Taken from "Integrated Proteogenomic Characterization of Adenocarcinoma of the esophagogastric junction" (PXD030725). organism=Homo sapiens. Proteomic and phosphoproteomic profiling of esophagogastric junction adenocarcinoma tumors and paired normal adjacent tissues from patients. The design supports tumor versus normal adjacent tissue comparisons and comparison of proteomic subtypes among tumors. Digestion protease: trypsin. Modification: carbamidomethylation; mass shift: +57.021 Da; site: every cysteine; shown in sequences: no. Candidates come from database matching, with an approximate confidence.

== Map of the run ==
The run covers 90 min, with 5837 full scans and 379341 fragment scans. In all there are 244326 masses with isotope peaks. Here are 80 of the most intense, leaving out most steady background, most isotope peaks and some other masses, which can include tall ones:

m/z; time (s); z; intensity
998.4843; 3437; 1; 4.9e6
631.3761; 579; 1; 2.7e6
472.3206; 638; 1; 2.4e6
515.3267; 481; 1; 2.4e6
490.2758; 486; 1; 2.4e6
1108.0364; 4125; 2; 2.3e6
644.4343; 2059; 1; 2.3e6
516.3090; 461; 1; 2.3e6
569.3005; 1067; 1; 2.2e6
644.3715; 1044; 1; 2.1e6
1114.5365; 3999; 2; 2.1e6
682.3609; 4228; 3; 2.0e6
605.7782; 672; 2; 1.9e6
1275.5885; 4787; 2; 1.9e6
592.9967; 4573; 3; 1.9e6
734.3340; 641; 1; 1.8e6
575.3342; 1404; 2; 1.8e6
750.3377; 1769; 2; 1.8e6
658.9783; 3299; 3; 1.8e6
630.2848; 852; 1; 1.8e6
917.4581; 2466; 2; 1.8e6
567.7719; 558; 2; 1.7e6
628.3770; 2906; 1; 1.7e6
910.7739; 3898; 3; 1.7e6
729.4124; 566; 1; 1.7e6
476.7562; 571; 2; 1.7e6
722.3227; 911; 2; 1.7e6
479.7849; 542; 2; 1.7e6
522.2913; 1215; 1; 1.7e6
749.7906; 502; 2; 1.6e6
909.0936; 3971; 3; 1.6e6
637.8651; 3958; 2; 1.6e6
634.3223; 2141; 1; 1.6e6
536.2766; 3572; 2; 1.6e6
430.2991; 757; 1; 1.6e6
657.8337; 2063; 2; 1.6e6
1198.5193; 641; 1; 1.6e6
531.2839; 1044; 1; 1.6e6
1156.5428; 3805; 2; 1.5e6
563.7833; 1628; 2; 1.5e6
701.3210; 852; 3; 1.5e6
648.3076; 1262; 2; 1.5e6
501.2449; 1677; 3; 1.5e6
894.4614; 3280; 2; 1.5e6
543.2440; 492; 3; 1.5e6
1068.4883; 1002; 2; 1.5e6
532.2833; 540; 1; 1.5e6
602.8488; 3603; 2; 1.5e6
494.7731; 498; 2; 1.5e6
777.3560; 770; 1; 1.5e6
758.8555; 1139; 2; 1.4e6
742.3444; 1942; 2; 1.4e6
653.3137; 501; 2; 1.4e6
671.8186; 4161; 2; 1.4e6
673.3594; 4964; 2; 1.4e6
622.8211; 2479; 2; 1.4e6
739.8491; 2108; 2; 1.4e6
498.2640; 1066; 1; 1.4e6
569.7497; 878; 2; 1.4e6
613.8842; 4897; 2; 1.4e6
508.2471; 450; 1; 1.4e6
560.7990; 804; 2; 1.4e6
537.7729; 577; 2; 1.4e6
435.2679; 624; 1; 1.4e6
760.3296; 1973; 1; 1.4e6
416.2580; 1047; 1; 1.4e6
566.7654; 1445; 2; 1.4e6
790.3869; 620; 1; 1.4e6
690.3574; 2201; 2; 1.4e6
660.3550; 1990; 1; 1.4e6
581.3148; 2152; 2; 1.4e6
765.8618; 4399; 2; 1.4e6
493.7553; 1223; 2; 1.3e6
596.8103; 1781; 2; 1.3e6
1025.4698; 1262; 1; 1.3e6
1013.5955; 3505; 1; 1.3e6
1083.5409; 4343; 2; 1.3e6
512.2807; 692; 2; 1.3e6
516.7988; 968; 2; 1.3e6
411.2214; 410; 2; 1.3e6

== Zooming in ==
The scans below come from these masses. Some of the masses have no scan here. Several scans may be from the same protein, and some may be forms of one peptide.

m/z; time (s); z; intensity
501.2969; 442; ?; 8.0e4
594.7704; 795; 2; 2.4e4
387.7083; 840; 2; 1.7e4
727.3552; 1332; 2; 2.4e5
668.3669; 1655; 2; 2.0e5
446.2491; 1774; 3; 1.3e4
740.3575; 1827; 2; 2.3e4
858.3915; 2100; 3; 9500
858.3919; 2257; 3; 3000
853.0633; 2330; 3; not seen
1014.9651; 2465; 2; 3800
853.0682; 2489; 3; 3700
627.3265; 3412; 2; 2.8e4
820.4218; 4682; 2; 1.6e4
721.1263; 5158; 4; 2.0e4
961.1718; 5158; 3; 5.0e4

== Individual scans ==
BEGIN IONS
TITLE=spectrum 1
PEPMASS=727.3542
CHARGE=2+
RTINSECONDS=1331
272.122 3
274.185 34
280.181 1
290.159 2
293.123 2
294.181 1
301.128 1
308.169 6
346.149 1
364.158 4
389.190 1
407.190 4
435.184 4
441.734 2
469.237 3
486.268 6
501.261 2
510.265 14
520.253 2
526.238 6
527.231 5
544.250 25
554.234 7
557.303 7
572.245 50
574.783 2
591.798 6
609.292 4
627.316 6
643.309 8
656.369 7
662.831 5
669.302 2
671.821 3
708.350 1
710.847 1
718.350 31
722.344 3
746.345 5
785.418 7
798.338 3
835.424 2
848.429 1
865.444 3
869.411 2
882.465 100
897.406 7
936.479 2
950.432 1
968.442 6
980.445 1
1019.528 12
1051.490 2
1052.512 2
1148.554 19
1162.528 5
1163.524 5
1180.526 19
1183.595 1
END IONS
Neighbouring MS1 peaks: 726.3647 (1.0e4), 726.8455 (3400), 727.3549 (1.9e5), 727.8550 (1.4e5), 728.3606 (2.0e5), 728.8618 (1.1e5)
Top hit: EAAYHPEVAPDVR, probability 99%
Fragment ions:
y2	274.185
y4	486.268
y5	557.303
y6	656.369
y7	785.418
y8	882.465
y8²⁺	441.734
y9	1019.528
y9²⁺	510.265
y10²⁺	591.798
y11²⁺	627.316
y12²⁺	662.831
b3	272.122
b4	435.184
b5	572.245
b6	669.302
b7	798.338
b8	897.406
b9	968.442
b11	1180.526
y4-NH3	469.237
y8-NH3	865.444
y9-H2O²⁺	501.261
b5-H2O	554.234
b9-H2O	950.432
b11-H2O	1162.528
a4	407.190
a5	544.250
a8	869.411
parent-H2O²⁺	718.350
YH internal	301.128
HPE-H2O internal	346.149
HPE internal	364.158
b11-H2O 13C	1163.524

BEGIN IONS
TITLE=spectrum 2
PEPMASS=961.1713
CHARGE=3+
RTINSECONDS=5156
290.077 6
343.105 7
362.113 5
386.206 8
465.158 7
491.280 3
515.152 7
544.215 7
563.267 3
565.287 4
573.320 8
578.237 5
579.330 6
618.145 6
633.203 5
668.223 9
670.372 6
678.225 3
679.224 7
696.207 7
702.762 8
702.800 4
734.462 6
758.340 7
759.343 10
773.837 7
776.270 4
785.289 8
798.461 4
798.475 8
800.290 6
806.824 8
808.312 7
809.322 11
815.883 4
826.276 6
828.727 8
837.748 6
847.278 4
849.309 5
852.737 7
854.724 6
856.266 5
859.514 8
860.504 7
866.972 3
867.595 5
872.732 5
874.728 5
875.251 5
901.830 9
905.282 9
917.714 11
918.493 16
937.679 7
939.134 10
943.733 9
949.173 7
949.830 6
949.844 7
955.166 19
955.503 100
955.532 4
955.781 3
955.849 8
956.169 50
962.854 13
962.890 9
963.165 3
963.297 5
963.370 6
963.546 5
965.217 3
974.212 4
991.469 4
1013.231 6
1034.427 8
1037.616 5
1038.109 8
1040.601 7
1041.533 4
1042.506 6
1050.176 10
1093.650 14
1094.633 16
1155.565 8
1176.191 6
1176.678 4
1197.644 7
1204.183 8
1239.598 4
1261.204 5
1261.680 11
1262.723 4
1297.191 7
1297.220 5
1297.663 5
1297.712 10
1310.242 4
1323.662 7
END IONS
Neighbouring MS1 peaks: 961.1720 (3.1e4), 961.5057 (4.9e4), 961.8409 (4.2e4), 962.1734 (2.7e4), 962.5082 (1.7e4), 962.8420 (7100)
Top hit: ECAN[Deamidated]GYLELLDHVLLTLQKPSPELK, probability 35% or anything else, probability 65%
Fragment ions:
y5	573.320
y6	670.372
y7	798.475
y19²⁺	1093.650
y22²⁺	1261.204
b2	290.077
b7	809.322
b13²⁺	758.340
b18²⁺	1042.506
b3-H2O	343.105
b5-H2O	515.152
b6-H2O	678.225
b9-NH3	1034.427
parent-H2O³⁺	955.166
parent-NH3³⁺	955.503

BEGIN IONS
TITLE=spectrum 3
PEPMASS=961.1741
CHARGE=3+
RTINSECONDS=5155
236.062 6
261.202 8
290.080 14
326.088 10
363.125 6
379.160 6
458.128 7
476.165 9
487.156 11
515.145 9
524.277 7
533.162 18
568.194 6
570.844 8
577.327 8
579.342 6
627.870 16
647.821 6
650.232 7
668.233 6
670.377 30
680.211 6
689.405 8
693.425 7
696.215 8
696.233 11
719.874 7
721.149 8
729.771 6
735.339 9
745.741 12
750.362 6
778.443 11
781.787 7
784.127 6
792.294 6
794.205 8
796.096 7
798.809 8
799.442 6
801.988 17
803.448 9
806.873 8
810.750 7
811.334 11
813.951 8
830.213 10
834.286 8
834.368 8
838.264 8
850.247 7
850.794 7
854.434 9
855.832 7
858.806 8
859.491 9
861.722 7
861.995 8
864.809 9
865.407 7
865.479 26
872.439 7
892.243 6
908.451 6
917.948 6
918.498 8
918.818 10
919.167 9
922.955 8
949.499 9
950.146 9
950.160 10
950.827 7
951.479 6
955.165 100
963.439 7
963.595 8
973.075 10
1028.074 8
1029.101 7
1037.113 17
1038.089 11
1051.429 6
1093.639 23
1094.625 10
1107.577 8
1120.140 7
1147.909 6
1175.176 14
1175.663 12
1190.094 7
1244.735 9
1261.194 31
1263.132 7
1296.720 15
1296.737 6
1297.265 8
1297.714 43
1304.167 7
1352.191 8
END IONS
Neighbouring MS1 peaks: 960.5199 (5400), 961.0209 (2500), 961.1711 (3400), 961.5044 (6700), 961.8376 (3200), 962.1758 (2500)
Top hit: ECAN[Deamidated]GYLELLDHVLLTLQKPSPELK, probability 85% or anything else, probability 15%
Fragment ions:
y6	670.377
y10²⁺	570.844
y14²⁺	801.988
y15²⁺	859.491
y18²⁺	1037.113
y19²⁺	1093.639
y20²⁺	1175.176
y22²⁺	1261.194
y23²⁺	1296.720
y23³⁺	864.809
b2	290.080
b5	533.162
b6	696.233
b9	1051.429
b4-H2O	458.128
b7-NH3	792.294
b21-NH3²⁺	1190.094
a6	668.233
parent-H2O³⁺	955.165

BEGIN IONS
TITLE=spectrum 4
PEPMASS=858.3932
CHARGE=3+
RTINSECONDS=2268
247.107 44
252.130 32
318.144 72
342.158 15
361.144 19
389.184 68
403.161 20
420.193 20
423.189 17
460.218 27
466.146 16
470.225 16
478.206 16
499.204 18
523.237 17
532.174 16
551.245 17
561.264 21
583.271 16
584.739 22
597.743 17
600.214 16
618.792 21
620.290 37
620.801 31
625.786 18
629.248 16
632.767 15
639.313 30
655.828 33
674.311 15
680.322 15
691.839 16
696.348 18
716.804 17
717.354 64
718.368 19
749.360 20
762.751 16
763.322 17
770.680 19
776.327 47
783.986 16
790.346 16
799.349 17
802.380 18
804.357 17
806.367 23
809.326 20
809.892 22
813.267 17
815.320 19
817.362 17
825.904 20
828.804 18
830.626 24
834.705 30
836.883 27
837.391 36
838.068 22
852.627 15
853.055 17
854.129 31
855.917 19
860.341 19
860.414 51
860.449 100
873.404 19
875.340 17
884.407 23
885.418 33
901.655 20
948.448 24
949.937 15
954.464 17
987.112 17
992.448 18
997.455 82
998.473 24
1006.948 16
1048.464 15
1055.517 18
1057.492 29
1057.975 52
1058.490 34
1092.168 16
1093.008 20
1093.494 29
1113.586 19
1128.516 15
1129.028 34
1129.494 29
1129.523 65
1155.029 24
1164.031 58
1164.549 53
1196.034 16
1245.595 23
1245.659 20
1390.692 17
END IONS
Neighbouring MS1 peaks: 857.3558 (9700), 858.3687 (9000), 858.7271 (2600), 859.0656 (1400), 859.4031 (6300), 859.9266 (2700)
Top hit: M[Oxidation]VAAATNNLCEAANAAVQ[Deamidated]GHASQEK, probability 25% or M[Oxidation]VAAATNN[Deamidated]LCEAANAAVQGHASQEK, probability 25% or M[Oxidation]VAAATNNLCEAANAAVQGHASQ[Deamidated]EK, probability 15% or M[Oxidation]VAAATNNLCEAAN[Deamidated]AAVQGHASQEK, probability 10% or anything else, probability 25%
Fragment ions for the first candidate:
y8	885.418
y10	1055.517
y12²⁺	620.801
y14²⁺	691.839
y18²⁺	949.937
y19²⁺	1006.948
y20²⁺	1057.492
y21²⁺	1093.008
y22²⁺	1128.516
y23²⁺	1164.031
b2	247.107
b3	318.144
b4	389.184
b5	460.218
b6	561.264
y17-NH3²⁺	884.407
y20-H2O²⁺	1048.464
y23-H2O²⁺	1155.029
b10-CH4SO	998.473
b20-H2O²⁺	997.455
LCE internal	403.161
y22²⁺ 13C	1129.028
y22²⁺ 13C2	1129.523

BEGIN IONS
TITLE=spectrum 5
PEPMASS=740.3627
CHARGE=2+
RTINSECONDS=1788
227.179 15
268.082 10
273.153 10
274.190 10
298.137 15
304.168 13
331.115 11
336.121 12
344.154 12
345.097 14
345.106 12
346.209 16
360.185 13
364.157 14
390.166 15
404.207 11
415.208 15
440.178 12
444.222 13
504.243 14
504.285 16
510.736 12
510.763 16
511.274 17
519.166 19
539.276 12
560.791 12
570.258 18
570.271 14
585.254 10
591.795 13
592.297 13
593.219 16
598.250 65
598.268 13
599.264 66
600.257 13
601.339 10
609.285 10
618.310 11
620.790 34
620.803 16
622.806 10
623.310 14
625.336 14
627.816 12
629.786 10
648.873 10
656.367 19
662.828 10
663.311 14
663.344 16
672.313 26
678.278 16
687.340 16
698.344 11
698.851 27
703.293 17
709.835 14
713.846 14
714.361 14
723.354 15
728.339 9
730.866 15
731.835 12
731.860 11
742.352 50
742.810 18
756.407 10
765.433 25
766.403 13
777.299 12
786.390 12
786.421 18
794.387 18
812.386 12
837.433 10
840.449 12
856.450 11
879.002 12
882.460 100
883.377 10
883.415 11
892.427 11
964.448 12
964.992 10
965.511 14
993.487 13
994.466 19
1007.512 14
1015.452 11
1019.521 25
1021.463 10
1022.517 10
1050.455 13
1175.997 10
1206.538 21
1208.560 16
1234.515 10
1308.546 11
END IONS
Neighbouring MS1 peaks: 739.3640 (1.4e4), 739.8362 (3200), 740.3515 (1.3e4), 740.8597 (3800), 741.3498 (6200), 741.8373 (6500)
Against scan 1, this peptide measures about 26.02 Da heavier. The peaks in common include that scan's y2, y6, y8, y9, y10²⁺ and y12²⁺. Moved by the same mass: that scan's b3 to 298.137, b5 to 598.268, b9 to 994.466, b11 to 1206.538.
Top hit: [Delta:H(2)C(2)]-EAAYHPEVAPDVR, probability 85% or anything else, probability 15%
Fragment ions:
y2	274.190
y6	656.367
y8	882.460
y9	1019.521
y10²⁺	591.795
y12²⁺	662.828
b3	298.137
b5	598.268
b9	994.466
b11	1206.538
y11-H2O²⁺	618.310
parent-NH3²⁺	731.860
y10²⁺ 13C	592.297

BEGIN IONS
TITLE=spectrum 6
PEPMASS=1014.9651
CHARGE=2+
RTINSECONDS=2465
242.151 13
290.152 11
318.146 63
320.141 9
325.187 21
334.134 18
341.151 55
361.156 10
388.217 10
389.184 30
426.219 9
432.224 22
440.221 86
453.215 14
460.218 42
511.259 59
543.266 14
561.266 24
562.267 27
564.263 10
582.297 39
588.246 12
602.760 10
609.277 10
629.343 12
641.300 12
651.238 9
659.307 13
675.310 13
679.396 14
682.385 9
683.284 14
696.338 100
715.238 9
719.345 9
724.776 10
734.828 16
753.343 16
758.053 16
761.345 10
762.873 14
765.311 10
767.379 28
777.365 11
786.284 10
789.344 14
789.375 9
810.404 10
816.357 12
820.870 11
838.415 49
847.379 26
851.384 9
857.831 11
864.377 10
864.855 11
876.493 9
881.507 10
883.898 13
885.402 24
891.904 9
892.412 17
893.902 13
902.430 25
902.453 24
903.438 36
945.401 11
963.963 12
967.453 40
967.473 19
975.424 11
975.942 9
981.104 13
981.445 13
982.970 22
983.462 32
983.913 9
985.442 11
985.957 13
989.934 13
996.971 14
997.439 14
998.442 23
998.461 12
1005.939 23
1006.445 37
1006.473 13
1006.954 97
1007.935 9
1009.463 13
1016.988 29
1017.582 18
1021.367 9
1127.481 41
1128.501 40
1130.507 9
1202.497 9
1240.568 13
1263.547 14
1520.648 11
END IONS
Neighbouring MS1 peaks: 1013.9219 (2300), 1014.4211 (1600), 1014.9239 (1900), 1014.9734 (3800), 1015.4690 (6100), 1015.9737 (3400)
Top hit: M[Oxidation]VAAATNNLCEAANAAVQGH, probability 99%
Fragment ions:
y3	341.151
y4	440.221
y5	511.259
y6	582.297
y7	696.338
y8	767.379
y9	838.415
y10	967.453
y11	1127.481
y12	1240.568
y14²⁺	734.828
y16²⁺	820.870
y18²⁺	891.904
b3	318.146
b4	389.184
b5	460.218
b6	561.266
b7	675.310
b8	789.344
b9	902.430
y17-H2O²⁺	847.379
b4-CH4SO	325.187
b9-NH3	885.402
b10-CH4SO	998.461
a3	290.152
a5	432.224
parent-H2O²⁺	1005.939
parent-NH3²⁺	1006.445
y18²⁺ 13C	892.412

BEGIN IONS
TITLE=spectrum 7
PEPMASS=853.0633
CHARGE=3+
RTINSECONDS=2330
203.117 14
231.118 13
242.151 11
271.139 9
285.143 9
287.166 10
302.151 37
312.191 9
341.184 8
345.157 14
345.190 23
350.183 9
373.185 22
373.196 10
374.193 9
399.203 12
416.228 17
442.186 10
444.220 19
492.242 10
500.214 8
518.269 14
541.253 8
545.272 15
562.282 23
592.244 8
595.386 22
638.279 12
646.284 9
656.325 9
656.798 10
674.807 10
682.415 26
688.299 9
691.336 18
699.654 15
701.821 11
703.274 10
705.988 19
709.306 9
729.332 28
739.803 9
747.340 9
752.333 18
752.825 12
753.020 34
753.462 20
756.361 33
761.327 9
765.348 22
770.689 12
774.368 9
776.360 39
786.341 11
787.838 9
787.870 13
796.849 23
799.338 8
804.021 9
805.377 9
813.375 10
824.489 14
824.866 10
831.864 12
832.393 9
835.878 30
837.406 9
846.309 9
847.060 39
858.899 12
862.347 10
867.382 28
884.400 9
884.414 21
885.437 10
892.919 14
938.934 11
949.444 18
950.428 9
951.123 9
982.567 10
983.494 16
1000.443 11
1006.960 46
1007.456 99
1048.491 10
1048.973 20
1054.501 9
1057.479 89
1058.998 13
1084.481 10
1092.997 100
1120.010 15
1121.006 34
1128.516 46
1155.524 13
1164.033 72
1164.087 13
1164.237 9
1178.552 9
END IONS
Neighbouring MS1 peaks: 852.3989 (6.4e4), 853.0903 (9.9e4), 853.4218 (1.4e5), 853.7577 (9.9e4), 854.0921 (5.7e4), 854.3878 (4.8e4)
Top hit: MVAAATN[Deamidated]NLCEAANAAVQGHASQEK, probability 80% or MVAAATNN[Deamidated]LCEAANAAVQGHASQEK, probability 15%
Fragment ions for the first candidate:
y5	562.282
y7	756.361
y8	884.414
y9	983.494
y9²⁺	492.242
y14²⁺	691.336
y16²⁺	835.878
y18²⁺	949.444
y19²⁺	1006.960
y20²⁺	1057.479
y21²⁺	1092.997
y22²⁺	1128.516
y23²⁺	1164.033
y23³⁺	776.360
b2	231.118
b3	302.151
b4	373.185
b5	444.220
b6	545.272
y8-NH3	867.382
y15-NH3²⁺	747.340
y20-H2O²⁺	1048.491
y20-NH3²⁺	1048.973
y21-NH3²⁺	1084.481
y22-NH3²⁺	1120.010
y23-NH3²⁺	1155.524
a5	416.228
parent-H2O³⁺	847.060
VAA internal	242.151
y19²⁺ 13C	1007.456

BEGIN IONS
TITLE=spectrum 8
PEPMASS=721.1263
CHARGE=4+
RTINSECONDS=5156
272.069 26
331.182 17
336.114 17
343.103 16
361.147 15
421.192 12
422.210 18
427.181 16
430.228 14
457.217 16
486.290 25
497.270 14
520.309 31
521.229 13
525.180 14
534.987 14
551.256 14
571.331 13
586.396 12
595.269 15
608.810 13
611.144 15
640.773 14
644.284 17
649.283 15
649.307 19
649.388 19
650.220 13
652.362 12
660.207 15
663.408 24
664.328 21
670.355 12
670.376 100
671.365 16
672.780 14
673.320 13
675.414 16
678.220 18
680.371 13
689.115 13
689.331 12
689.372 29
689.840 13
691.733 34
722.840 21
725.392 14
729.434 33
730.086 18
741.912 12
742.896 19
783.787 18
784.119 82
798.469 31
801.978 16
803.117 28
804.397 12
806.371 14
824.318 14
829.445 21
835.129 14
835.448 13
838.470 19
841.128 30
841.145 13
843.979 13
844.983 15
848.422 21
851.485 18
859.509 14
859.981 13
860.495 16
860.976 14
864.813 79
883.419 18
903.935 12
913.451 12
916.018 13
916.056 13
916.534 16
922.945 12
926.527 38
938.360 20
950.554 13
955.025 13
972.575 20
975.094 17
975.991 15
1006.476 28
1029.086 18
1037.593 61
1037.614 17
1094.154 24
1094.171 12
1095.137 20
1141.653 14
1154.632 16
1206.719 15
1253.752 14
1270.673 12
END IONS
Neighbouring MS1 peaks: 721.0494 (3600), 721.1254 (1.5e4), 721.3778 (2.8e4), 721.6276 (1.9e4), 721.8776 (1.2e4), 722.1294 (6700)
Same neutral mass as scan 3, in a different charge state and at about the same time. Shared peaks include that scan's y6, y14²⁺ and y23³⁺.
Top hit: ECAN[Deamidated]GYLELLDHVLLTLQKPSPELK, probability 80% or anything else, probability 20%
Fragment ions:
y4	486.290
y6	670.376
y7	798.469
y8	926.527
y9²⁺	520.309
y11	1253.752
y14²⁺	801.978
y14³⁺	534.987
y17²⁺	972.575
y18³⁺	691.733
y19³⁺	729.434
y20³⁺	783.787
y22³⁺	841.128
y23³⁺	864.813
b8	938.360
y6-H2O	652.362
y12-NH3²⁺	675.414
b2-H2O	272.069
b3-H2O	343.103
b6-H2O	678.220
b14-NH3²⁺	806.371

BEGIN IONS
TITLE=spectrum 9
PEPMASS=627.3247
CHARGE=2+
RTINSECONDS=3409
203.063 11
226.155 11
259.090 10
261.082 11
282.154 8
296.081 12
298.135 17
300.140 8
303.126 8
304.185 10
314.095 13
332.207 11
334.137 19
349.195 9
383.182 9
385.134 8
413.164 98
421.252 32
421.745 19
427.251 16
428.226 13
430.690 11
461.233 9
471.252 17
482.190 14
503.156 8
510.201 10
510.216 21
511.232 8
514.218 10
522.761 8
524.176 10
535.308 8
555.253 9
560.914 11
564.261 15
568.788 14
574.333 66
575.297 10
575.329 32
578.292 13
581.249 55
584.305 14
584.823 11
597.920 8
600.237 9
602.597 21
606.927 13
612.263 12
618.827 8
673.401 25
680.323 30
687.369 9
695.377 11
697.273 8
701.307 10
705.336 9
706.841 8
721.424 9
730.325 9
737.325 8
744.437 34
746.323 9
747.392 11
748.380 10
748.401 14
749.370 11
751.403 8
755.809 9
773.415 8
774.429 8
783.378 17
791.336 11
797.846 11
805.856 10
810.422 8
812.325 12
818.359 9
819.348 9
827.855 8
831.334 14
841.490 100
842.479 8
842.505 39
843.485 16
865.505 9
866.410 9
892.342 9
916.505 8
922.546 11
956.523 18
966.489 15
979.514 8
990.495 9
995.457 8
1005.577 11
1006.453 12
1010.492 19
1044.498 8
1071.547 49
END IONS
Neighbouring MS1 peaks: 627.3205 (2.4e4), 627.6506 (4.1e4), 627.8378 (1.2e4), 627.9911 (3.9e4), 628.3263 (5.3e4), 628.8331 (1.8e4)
Top hit: [Delta:H(2)C(2)]-VGDDPAVWQLK, probability 90%
Fragment ions:
y4	574.333
y5	673.401
y6	744.437
y7	841.490
y7²⁺	421.252
y8	956.523
y9	1071.547
b3	298.135
b4	413.164
b5	510.216
b6	581.249
b7	680.323
b8	866.410
parent-NH3²⁺	618.827
GDDP internal	385.134
WQL internal	428.226

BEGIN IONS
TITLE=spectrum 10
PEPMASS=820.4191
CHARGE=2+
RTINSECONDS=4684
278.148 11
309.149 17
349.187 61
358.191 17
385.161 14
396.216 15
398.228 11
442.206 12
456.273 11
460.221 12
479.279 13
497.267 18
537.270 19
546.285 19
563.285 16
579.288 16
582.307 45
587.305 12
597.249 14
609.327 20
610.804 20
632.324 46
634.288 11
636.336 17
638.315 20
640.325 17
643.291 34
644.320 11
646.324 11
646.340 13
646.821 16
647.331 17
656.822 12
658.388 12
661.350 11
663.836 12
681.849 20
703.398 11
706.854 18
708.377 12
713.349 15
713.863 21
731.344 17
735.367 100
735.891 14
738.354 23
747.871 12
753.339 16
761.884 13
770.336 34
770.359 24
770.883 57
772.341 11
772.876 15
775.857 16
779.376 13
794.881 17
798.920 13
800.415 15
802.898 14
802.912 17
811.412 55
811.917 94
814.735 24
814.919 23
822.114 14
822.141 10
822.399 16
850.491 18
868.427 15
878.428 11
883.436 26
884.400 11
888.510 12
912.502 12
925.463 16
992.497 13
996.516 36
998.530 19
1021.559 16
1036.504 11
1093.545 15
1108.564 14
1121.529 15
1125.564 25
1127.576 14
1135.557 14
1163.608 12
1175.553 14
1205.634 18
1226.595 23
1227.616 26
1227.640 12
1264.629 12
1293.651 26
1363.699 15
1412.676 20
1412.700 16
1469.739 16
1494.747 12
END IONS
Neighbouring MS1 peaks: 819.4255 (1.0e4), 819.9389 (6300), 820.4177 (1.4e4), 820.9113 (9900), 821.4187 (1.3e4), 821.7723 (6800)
Top hit: VAGSVTELIQAAEAMK + a sodium ion in place of a proton (+21.982 Da) (site open), probability 90%
Fragment ions:
y2	278.148
y3	349.187
y7	770.359
y8	883.436
y9	996.516
y10	1125.564
y10²⁺	563.285
y11	1226.595
y13	1412.700
y13²⁺	706.854
y14	1469.739
y14²⁺	735.367
y15²⁺	770.883
b7	644.320
y15-H2O²⁺	761.884
b6-H2O	497.267
parent-H2O²⁺	811.412
parent-NH3²⁺	811.917

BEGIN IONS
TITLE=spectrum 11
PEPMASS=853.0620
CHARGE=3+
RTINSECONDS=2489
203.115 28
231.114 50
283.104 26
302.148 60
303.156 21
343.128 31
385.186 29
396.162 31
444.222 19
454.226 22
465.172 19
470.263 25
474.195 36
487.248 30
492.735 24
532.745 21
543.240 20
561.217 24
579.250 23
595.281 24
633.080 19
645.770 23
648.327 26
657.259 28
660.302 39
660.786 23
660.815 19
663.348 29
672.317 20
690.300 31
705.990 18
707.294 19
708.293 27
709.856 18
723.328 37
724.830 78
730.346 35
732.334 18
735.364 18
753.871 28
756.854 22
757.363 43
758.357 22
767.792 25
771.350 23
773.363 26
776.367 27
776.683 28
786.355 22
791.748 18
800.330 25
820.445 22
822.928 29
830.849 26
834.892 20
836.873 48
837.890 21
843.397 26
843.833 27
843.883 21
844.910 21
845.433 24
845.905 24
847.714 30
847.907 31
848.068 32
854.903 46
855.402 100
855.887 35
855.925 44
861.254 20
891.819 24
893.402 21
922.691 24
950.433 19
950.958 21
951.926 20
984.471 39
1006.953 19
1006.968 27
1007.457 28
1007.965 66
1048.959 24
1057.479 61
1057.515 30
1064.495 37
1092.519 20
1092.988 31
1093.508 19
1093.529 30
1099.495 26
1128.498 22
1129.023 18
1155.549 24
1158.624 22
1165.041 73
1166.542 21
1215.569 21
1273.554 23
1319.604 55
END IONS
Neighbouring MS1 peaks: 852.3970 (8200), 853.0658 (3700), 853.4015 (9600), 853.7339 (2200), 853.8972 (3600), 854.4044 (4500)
Top hit: MVAAATNNLCEAANAAVQ[Deamidated]GHASQEK, probability 40% or MVAAATNNLCEAANAAVQGHASQ[Deamidated]EK, probability 20% or anything else, probability 40%
Fragment ions for the first candidate:
y9	984.471
y9²⁺	492.735
y19²⁺	1006.953
y20²⁺	1057.479
y21²⁺	1092.988
y22²⁺	1128.498
b2	231.114
b3	302.148
b5	444.222
b8	773.363
y20-NH3²⁺	1048.959
y19²⁺ 13C	1007.457

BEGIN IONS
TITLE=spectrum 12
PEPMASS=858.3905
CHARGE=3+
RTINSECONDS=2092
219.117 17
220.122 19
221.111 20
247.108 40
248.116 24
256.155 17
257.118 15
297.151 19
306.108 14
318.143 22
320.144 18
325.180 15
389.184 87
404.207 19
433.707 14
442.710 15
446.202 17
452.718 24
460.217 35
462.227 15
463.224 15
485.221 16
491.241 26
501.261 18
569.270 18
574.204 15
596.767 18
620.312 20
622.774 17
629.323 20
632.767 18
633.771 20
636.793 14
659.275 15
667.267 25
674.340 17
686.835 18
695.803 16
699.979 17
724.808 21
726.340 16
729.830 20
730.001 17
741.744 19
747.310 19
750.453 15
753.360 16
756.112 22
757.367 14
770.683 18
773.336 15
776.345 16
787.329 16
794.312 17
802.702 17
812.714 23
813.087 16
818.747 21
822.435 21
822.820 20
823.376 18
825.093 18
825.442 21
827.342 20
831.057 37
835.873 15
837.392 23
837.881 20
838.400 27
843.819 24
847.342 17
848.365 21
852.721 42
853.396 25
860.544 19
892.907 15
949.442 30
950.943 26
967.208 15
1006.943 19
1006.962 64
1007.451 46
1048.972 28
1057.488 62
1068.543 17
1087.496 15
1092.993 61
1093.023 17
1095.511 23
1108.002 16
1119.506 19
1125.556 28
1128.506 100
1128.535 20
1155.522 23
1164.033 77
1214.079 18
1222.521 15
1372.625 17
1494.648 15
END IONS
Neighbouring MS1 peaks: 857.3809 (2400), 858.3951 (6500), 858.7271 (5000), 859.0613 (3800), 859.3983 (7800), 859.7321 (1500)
Relative to scan 6, this peptide measures about 544.23 Da heavier. Shared peaks include that scan's b3, b4 and b5. Shifted by that mass, divided by the ion's charge: that scan's y14²⁺ to 1006.962 (y19²⁺ here), y16²⁺ to 1092.993 (y21²⁺ here), y18²⁺ to 1164.033 (y23²⁺ here).
Top hit: M[Oxidation]VAAATN[Deamidated]NLCEAANAAVQGHASQEK, probability 70% or M[Oxidation]VAAATNN[Deamidated]LCEAANAAVQGHASQEK, probability 15% or M[Oxidation]VAAATNNLCEAAN[Deamidated]AAVQGHASQEK, probability 5%
Fragment ions for the first candidate:
y3	404.207
y4	491.241
y8²⁺	442.710
y11	1125.556
y12²⁺	620.312
y16²⁺	835.873
y18²⁺	949.442
y19²⁺	1006.962
y20²⁺	1057.488
y21²⁺	1092.993
y22²⁺	1128.506
y23²⁺	1164.033
b2	247.108
b3	318.143
b4	389.184
b5	460.217
y8-H2O²⁺	433.707
y20-NH3²⁺	1048.972
y22-H2O²⁺	1119.506
y23-NH3²⁺	1155.522
b7-NH3	659.275
b8-CH4SO	726.340
a2	219.117
parent-NH3³⁺	852.721

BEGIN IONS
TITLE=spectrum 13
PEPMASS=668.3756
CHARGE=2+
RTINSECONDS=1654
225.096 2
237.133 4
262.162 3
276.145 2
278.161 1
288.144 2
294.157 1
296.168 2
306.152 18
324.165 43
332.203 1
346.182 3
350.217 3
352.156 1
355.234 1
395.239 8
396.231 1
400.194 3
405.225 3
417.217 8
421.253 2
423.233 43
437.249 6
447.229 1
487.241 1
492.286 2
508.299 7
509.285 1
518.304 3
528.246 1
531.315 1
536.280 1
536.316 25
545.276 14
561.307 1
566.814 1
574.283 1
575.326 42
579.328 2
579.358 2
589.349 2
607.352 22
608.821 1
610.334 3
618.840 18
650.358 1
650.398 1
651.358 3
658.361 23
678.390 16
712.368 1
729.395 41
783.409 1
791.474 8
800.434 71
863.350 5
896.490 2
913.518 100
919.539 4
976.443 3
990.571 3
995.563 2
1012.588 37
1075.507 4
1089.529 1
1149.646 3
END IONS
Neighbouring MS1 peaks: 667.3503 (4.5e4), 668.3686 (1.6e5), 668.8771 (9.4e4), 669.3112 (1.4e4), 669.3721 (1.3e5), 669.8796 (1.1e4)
Top hit: VSHVLAALQAGNR, probability 99%
Fragment ions:
y3	346.182
y4	417.217
y5	545.276
y6	658.361
y7	729.395
y8	800.434
y9	913.518
y10	1012.588
y11	1149.646
y11²⁺	575.326
y12²⁺	618.840
b3	324.165
b4	423.233
b5	536.316
b6	607.352
b7	678.390
b8	791.474
b9	919.539
b10	990.571
y4-NH3	400.194
y5-NH3	528.246
y7-NH3	712.368
y8-NH3	783.409
y9-NH3	896.490
y10-NH3	995.563
y11-NH3²⁺	566.814
y12-NH3²⁺	610.334
b3-H2O	306.152
b4-H2O	405.225
b5-H2O	518.304
b6-H2O	589.349
a3	296.168
a4	395.239
a6	579.358
a7	650.398
SH internal	225.096
HV internal	237.133
HVL internal	350.217
VLAA internal	355.234
HVLA internal	421.253
SHVL internal	437.249

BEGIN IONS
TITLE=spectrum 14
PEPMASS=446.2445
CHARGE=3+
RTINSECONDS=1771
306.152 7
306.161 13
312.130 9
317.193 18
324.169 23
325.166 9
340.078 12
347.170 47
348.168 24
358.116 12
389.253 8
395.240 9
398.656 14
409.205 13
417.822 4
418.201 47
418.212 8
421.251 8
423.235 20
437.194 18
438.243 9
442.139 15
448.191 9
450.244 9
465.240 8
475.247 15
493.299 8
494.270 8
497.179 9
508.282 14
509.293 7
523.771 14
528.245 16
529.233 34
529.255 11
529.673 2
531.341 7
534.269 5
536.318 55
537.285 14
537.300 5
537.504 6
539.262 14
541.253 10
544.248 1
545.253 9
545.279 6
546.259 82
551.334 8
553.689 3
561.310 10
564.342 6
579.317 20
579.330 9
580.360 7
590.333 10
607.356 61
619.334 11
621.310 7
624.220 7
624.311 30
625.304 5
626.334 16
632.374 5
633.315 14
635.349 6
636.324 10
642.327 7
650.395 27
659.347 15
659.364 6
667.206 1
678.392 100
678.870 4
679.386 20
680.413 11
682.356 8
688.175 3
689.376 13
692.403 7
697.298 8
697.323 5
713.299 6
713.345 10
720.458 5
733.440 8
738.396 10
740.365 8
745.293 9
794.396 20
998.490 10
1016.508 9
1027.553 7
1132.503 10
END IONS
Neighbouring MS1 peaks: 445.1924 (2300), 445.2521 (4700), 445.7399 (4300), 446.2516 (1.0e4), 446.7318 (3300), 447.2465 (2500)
Against scan 13, this peptide measures about 0.98 Da heavier. Recurring here: scan 13's b3, b4, b5, b6 and b7. Moved by the same mass, divided by the ion's charge: scan 13's y4 to 418.201, y5 to 546.259, y6 to 659.347, y12²⁺ to 619.334.
Top hit: VSHVLAALQAGN[Deamidated]R, probability 95%
Fragment ions:
y3	347.170
y4	418.201
y5	546.259
y6	659.347
y12²⁺	619.334
b3	324.169
b4	423.235
b5	536.318
b6	607.356
b7	678.392
y5-NH3	529.233
y6-NH3	642.327
b3-H2O	306.152
a4	395.240
a7	650.395

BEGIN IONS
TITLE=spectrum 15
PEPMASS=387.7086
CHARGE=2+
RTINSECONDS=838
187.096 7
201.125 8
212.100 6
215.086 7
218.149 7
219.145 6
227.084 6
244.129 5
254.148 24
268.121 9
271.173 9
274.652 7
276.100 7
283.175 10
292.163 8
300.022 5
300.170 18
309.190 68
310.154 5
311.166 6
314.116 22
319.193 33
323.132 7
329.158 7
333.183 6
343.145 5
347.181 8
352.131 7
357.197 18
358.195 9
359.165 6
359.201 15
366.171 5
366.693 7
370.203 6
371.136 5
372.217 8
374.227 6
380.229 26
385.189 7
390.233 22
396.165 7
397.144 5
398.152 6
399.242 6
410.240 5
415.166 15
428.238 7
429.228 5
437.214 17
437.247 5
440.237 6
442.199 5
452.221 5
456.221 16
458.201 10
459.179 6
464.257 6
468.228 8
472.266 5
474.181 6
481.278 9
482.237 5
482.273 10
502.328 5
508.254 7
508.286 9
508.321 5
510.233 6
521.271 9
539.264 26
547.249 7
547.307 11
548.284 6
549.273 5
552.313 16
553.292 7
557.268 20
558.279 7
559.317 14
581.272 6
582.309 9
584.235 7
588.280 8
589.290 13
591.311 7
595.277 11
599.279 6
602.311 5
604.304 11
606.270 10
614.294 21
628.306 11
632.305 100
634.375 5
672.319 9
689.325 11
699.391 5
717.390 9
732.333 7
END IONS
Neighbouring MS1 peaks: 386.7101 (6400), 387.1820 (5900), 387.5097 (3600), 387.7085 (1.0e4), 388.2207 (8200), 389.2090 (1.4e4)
Top hit: GIT[Dehydrated]MATAK, probability 90%
Fragment ions:
y2	218.149
y3	319.193
y4	390.233
y5	521.271
y6	604.304
y7	717.390
y7²⁺	359.201
b3	254.148
b4	385.189
b5	456.221
b6	557.268
b7	628.306
y2-NH3	201.125
y4-H2O	372.217
y7-H2O	699.391
b6-H2O	539.264
ATA internal	244.129

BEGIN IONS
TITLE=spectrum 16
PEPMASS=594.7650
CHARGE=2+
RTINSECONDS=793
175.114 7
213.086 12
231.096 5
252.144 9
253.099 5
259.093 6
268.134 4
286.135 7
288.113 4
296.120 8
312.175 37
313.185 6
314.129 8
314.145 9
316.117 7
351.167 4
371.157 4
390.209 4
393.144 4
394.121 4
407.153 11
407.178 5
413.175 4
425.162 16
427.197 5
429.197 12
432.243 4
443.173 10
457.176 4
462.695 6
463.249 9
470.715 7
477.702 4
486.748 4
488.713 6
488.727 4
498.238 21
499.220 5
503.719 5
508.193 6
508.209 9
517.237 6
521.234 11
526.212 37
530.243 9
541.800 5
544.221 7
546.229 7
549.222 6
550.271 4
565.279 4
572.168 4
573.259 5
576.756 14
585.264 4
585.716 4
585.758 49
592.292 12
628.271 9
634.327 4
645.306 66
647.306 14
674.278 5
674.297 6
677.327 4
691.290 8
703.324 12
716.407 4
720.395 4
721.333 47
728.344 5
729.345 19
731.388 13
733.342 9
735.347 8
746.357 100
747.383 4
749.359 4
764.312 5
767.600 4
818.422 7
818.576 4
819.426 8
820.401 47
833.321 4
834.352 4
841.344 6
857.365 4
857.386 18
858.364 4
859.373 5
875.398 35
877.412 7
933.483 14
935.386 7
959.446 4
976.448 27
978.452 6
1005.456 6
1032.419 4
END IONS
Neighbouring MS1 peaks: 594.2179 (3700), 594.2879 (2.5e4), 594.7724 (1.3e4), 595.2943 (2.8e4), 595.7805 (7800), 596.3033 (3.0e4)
Top hit: [Delta:H(2)C(2)]-EGTETFADHR, probability 80% or anything else, probability 20%
Fragment ions:
y2	312.175
y3	427.197
y4	498.238
y5	645.306
y6	746.357
y7	875.398
y8	976.448
y8²⁺	488.727
y9²⁺	517.237
b2	213.086
b3	314.129
b4	443.173
b5	544.221
b6	691.290
y5-NH3	628.271
y6-H2O	728.344
y7-H2O	857.386
y7-NH3	858.364
y7-H2O²⁺	429.197
b3-H2O	296.120
b4-H2O	425.162
b5-H2O	526.212
a3	286.135
parent-H2O²⁺	585.758
TE internal	231.096

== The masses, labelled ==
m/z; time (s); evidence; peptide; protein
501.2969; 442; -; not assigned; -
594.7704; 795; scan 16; [Delta:H(2)C(2)]-EGTETFADHR (uncertain); TLN1, if the peptide is right
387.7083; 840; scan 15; GIT[Dehydrated]MATAK; TLN1 (or a close relative)
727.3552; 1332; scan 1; EAAYHPEVAPDVR; TLN1
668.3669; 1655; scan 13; VSHVLAALQAGNR; TLN1
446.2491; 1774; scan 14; VSHVLAALQAGN[Deamidated]R; TLN1
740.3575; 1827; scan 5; [Delta:H(2)C(2)]-EAAYHPEVAPDVR; TLN1
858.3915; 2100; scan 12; M[Oxidation]VAAATN[Deamidated]NLCEAANAAVQGHASQEK (site uncertain); TLN1
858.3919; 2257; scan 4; M[Oxidation]VAAATNNLCEAANAAVQ[Deamidated]GHASQEK (only a guess); TLN1, if the peptide is right
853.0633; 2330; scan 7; MVAAATN[Deamidated]NLCEAANAAVQGHASQEK (site uncertain); TLN1
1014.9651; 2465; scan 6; M[Oxidation]VAAATNNLCEAANAAVQGH; TLN1
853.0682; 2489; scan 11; MVAAATNNLCEAANAAVQ[Deamidated]GHASQEK (only a guess); TLN1, if the peptide is right
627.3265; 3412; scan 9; [Delta:H(2)C(2)]-VGDDPAVWQLK; TLN1
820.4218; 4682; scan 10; VAGSVTELIQAAEAMK with a sodium ion in place of a proton (+21.982 Da) (unlocalised); TLN1
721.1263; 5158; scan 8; ECAN[Deamidated]GYLELLDHVLLTLQKPSPELK (uncertain); TLN1, if the peptide is right
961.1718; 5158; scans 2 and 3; ECAN[Deamidated]GYLELLDHVLLTLQKPSPELK; TLN1

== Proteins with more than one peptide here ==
- Scans 1, 3, 5, 6, 7, 9, 10, 12, 13, 14 and 15: 8 peptides of Talin-1 (TLN1, Q9Y490). These scans cover residues 1961-1973, 2105-2115, 2181-2188, 2221-2233, 2242-2266, 2276-2291 and 2399-2423 of its 2541 residues. 1 of the peptides could also come from a close relative. Scans 2, 4, 8, 11 and 16 may belong here too.